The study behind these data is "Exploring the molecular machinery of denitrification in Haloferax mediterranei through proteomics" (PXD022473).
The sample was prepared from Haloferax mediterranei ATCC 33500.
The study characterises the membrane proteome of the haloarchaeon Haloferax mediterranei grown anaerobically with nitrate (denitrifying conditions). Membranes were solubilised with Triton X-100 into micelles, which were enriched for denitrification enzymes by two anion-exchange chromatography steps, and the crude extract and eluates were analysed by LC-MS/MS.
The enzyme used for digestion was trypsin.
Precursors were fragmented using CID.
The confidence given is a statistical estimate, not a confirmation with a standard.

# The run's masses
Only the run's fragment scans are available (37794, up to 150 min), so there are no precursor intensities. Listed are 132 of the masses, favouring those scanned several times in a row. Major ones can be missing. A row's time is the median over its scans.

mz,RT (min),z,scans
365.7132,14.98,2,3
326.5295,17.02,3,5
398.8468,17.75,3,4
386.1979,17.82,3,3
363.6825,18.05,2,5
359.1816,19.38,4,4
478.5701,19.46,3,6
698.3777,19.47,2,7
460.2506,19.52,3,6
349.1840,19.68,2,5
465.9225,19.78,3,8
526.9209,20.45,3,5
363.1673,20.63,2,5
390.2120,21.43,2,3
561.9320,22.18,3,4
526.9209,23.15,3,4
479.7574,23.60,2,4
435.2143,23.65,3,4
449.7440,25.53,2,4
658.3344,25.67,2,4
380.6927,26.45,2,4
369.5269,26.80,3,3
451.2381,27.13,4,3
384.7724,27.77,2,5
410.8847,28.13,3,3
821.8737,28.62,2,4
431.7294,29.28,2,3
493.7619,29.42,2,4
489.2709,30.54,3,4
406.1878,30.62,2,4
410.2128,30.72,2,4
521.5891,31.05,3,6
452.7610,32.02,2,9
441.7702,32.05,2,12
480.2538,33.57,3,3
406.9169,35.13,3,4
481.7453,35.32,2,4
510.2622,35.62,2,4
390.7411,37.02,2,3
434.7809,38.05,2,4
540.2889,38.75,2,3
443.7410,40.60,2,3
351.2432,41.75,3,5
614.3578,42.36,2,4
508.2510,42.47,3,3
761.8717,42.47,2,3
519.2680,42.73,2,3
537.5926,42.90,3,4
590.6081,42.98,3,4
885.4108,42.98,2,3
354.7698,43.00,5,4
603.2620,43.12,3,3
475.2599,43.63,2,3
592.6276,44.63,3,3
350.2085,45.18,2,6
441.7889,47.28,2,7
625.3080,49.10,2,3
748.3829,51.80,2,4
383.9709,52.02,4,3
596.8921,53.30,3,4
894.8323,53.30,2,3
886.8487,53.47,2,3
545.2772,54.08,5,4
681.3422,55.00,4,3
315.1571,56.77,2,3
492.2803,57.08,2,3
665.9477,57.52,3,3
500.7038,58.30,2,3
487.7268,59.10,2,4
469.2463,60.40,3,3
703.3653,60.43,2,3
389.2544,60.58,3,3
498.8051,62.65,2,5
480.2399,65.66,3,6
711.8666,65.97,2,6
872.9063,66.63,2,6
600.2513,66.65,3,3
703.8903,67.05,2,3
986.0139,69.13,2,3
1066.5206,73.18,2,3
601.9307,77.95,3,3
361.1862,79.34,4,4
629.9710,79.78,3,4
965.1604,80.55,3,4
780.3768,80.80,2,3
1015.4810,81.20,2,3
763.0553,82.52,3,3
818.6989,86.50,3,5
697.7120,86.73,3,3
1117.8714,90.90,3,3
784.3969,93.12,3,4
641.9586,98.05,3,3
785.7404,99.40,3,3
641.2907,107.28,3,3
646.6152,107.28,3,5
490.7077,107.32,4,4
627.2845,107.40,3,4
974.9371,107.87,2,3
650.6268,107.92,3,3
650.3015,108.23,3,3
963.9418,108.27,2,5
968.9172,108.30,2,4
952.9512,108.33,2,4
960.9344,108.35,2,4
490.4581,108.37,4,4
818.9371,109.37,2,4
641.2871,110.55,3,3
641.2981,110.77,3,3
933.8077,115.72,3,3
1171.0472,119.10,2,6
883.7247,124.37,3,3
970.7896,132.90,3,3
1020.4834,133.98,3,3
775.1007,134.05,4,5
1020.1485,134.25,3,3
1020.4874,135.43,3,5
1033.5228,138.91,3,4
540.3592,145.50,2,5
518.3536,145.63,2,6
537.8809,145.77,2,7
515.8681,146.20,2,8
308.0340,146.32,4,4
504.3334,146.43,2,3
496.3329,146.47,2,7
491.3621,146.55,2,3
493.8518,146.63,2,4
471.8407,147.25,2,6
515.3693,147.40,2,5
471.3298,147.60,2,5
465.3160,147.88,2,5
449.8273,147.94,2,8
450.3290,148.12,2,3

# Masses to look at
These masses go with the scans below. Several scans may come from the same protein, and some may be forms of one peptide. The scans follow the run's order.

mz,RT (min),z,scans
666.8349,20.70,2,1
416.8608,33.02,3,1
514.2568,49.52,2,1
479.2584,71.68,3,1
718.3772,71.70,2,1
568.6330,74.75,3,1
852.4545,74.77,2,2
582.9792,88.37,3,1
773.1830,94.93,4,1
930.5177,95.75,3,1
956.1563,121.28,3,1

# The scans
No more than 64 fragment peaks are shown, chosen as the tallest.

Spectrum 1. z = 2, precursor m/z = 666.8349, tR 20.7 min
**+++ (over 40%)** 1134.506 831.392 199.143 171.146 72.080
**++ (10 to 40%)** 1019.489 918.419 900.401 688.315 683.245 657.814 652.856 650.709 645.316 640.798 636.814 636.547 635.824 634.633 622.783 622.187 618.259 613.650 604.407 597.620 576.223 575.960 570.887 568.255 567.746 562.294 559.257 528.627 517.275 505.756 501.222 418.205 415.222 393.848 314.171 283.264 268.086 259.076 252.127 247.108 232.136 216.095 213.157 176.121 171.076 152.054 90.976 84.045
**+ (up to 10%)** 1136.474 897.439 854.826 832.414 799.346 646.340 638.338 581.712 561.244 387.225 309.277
Explained peaks: 232.136: y2, 418.205: y4, 517.275: y5, 831.392: y8, 918.419: y9, 1019.489: y10, 1134.506: y11, 567.746: y11^2, 199.143: b2, 314.171: b3, 415.222: b4, 688.315: b7, 900.401: y9-H2O, 799.346: b8-NH3, 897.439: b9-H2O, 171.146: a2, 387.225: a4, 657.814: precursor-H2O^2, 72.080: imm. V, 84.045: imm. E-H2O
Call: VVDTSGEQVDAGR
Probability: 0.90

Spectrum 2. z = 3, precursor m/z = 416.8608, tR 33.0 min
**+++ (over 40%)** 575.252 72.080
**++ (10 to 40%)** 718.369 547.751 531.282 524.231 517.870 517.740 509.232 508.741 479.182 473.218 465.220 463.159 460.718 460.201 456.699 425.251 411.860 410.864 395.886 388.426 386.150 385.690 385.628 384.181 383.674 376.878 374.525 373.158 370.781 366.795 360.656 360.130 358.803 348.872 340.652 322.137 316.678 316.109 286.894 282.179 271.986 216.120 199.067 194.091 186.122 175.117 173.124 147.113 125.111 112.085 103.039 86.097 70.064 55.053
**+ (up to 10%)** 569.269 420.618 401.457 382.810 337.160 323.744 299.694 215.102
Explained peaks: no ion series assigned
Call: unknown

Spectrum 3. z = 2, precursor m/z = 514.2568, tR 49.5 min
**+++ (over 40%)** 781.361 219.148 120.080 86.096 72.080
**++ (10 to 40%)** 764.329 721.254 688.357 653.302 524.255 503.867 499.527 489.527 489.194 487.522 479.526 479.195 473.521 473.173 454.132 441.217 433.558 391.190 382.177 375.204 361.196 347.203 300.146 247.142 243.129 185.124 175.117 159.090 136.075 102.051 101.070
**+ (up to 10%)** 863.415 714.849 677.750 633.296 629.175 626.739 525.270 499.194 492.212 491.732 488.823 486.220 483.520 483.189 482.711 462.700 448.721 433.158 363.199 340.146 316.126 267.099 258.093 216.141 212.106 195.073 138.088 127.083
Explained peaks: 175.117: y1, 361.196: y2, 524.255: y3, 653.302: y4, 781.361: y5, 391.190: y5^2, 247.142: b2, 375.204: b3, 764.329: y5-NH3, 382.177: y5-H2O^2, 863.415: y6-NH3, 219.148: a2, 347.203: a3, 72.080: imm. V, 101.070: imm. Q, 120.080: imm. F, 136.075: imm. Y, 159.090: imm. W
Call: FVQEYWR
Probability: 0.99

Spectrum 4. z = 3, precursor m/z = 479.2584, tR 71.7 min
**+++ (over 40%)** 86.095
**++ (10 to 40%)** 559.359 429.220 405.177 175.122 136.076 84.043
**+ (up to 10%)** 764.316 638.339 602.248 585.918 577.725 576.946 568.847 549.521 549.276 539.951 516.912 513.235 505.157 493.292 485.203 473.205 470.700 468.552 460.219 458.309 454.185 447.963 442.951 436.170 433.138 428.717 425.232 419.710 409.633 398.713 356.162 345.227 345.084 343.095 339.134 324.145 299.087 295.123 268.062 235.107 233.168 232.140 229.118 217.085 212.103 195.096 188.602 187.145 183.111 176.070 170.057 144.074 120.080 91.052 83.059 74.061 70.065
Explained peaks: 175.122: y1, 232.140: y2, 345.227: y3, 458.309: y4, 559.359: y5, 229.118: b2, 764.316: b6, 74.061: imm. T, 86.095: imm. L/I, 136.076: imm. Y
Call: IDQDEYITILGR
Probability: 0.90

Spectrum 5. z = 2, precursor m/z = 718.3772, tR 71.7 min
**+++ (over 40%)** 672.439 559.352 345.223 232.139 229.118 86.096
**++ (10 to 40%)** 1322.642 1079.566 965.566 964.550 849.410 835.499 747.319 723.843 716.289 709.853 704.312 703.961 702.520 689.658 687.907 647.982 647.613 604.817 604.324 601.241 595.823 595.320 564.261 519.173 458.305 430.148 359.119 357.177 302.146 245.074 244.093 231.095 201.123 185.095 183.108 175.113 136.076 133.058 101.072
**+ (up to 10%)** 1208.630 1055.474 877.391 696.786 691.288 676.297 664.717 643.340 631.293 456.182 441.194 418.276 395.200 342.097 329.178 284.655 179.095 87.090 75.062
The same neutral mass as scan 4, in a different charge state and at about the same time. Recurring here: that scan's b2, y2, y3, y4 and y5.
Explained peaks: 232.139: y2, 345.223: y3, 458.305: y4, 559.352: y5, 672.439: y6, 835.499: y7, 964.550: y8, 1079.566: y9, 604.324: y10^2, 1322.642: y11, 229.118: b2, 357.177: b3, 601.241: b5, 877.391: b7, 595.320: y10-H2O^2, 201.123: a2, 329.178: a3, 709.853: precursor-NH3^2, 244.093: int(DQ), 245.074: int(DE), 359.119: int(DQD), 86.096: imm. L/I, 101.072: imm. Q, 136.076: imm. Y, 595.823: y10-H2O^2 isotope
Call: IDQDEYITILGR
Probability: 0.99

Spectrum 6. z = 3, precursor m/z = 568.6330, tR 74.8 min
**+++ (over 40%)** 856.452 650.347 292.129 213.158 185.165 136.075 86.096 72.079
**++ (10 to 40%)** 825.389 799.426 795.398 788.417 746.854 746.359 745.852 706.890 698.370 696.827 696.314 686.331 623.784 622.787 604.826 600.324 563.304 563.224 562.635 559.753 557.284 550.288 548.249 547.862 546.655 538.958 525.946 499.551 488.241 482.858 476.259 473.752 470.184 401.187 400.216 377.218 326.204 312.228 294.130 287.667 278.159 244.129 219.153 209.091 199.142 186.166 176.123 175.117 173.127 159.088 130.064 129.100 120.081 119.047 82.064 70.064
Explained peaks: 175.117: y1, 476.259: y4, 856.452: y7, 550.288: y9^2, 650.347: y11^2, 706.890: y12^2, 788.417: y13^2, 525.946: y13^3, 292.129: b3, 698.370: y12-NH3^2, 488.241: b5-H2O, 557.284: b10-H2O^2, 562.635: precursor-H2O^3, 244.129: int(DK), 70.064: imm. P, 72.079: imm. V, 86.096: imm. L/I, 136.075: imm. Y
Call: AGYLTVDKPWPGMLR
Probability: 0.90

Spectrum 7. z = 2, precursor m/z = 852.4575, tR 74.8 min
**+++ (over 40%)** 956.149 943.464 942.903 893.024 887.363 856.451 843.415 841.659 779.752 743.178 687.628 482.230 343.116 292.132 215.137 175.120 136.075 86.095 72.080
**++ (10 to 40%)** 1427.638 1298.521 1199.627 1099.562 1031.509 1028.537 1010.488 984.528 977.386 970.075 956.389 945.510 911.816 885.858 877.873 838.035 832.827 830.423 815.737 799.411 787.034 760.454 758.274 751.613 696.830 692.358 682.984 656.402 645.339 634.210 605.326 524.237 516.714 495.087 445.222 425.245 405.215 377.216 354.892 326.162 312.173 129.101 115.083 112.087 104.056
The same neutral mass as scan 6, in a different charge state and at about the same time. Shared peaks include that scan's b3, y1 and y7.
Explained peaks: 175.120: y1, 856.451: y7, 984.528: y8, 1099.562: y9, 292.132: b3, 405.215: b4, 605.326: b6, 945.510: b9, 72.080: imm. V, 86.095: imm. L/I, 104.056: imm. M, 112.087: imm. R-NH3, 136.075: imm. Y
Call: AGYLTVDKPWPGMLR
Probability: 0.99

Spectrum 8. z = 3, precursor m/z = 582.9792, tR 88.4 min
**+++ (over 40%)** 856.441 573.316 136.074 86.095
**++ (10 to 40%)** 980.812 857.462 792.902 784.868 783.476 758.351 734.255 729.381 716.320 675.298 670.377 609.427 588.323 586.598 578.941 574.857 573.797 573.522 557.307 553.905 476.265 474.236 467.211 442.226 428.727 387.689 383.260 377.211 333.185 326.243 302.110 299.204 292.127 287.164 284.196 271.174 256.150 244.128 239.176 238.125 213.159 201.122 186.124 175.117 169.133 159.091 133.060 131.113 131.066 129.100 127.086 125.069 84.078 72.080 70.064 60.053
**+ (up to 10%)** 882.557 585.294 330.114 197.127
Explained peaks: 175.117: y1, 476.265: y4, 573.316: y5, 287.164: y5^2, 856.441: y7, 428.727: y7^2, 292.127: b3, 271.174: y2-NH3, 201.122: int(TV), 70.064: imm. P, 72.080: imm. V, 86.095: imm. L/I, 136.074: imm. Y, 159.091: imm. W
Call: AGYLTVDK(carb)PWPGMLR
Probability: 0.40

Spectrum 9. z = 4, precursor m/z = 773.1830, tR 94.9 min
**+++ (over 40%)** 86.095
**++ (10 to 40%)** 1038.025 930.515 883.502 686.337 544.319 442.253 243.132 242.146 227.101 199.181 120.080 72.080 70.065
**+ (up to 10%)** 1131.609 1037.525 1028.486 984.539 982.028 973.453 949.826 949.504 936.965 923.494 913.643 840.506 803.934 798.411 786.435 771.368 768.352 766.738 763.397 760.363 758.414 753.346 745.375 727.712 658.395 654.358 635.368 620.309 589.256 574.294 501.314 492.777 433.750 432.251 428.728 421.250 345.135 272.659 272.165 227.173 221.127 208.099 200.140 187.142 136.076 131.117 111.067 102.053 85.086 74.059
Explained peaks: 544.319: y4, 272.659: y4^2, 786.435: y6, 883.502: y7, 442.253: y7^2, 984.539: y8, 492.777: y8^2, 1131.609: y9, 227.173: b2, 930.515: b18^2, 199.181: a2, 227.101: int(PE), 242.146: int(AIG), 243.132: int(EL), 70.065: imm. P, 72.080: imm. V, 74.059: imm. T, 86.095: imm. L/I, 102.053: imm. E, 120.080: imm. F
Call: IITGVEDAIGPIARPEQVVFTPELPK(carb)TR
Probability: 0.35

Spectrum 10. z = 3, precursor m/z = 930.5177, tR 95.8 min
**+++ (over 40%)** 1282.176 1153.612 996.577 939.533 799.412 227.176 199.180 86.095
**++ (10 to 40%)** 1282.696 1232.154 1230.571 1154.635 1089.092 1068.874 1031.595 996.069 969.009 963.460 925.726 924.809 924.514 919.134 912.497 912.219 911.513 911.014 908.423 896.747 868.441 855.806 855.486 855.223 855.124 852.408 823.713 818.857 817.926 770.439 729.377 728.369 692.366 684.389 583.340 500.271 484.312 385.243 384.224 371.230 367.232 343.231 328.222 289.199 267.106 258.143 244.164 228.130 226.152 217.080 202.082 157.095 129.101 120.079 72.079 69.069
Explained peaks: 244.164: y2, 583.340: y5, 684.389: y6, 770.439: y13^2, 911.014: y16^2, 939.533: y17^2, 996.069: y18^2, 1031.595: y19^2, 1089.092: y20^2, 1153.612: y21^2, 1282.176: y24^2, 855.124: y24^3, 227.176: b2, 328.222: b3, 385.243: b4, 484.312: b5, 728.369: b7, 799.412: b8, 912.497: b9, 129.101: y1-H2O, 226.152: y2-H2O, 367.232: b4-H2O, 199.180: a2, 924.514: precursor-H2O^3, 157.095: int(GV), 258.143: int(TGV), 371.230: int(ITGV), 72.079: imm. V, 86.095: imm. L/I, 120.079: imm. F, 911.513: y16^2 isotope, 996.577: y18^2 isotope
Call: IITGVEDAIGPIARPEQVVFTPELPK
Probability: 0.99

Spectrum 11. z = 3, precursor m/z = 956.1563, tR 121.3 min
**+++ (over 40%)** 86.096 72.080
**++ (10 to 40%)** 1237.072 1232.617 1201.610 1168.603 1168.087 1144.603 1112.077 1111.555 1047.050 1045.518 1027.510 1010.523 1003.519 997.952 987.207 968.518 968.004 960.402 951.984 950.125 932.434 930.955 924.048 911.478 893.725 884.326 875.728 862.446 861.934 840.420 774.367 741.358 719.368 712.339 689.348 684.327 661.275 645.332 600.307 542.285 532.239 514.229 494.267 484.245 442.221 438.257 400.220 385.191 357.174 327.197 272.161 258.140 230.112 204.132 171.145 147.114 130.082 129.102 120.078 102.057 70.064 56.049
Explained peaks: 147.114: y1, 684.327: y6, 741.358: y7, 840.420: y8, 1010.523: y10, 719.368: y15^2, 861.934: y18^2, 911.478: y19^2, 968.004: y20^2, 1003.519: y21^2, 1047.050: y22^2, 1111.555: y23^2, 1168.087: y24^2, 1232.617: y25^2, 272.161: b3, 532.239: b5, 645.332: b6, 774.367: b7, 932.434: b9, 1045.518: b10, 1144.603: b11, 1201.610: b12, 129.102: y1-H2O, 494.267: y4-H2O, 385.191: b4-H2O, 514.229: b5-H2O, 1027.510: b10-H2O, 357.174: int(EGVA), 72.080: imm. V, 86.096: imm. L/I
Call: LGTMEIESAIVGVEGVAEAAVVGGDHEVK
Probability: 0.99

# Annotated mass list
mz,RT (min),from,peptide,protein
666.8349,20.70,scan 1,VVDTSGEQVDAGR,acs
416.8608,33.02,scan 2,no label,-
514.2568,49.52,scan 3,FVQEYWR,acs
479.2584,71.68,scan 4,IDQDEYITILGR,acs
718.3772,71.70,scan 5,IDQDEYITILGR,acs
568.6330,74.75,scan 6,AGYLTVDKPWPGMLR,acs
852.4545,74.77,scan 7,AGYLTVDKPWPGMLR,acs
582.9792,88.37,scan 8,AGYLTVDK(carb)PWPGMLR (only a guess),"acs, if the peptide is right"
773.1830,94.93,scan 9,IITGVEDAIGPIARPEQVVFTPELPK(carb)TR (only a guess),"acs, if the peptide is right"
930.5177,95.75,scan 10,IITGVEDAIGPIARPEQVVFTPELPK,acs
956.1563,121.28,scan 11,LGTMEIESAIVGVEGVAEAAVVGGDHEVK,acs

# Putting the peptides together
- Scans 1, 3, 4, 5, 6, 7, 10 and 11: 6 peptides of Acetate--CoA ligase (acs, I3R2Y1). These scans cover residues 455-482, 491-497, 520-531, 543-571 and 595-620 of its 662 residues. Scans 8 and 9 may belong here too.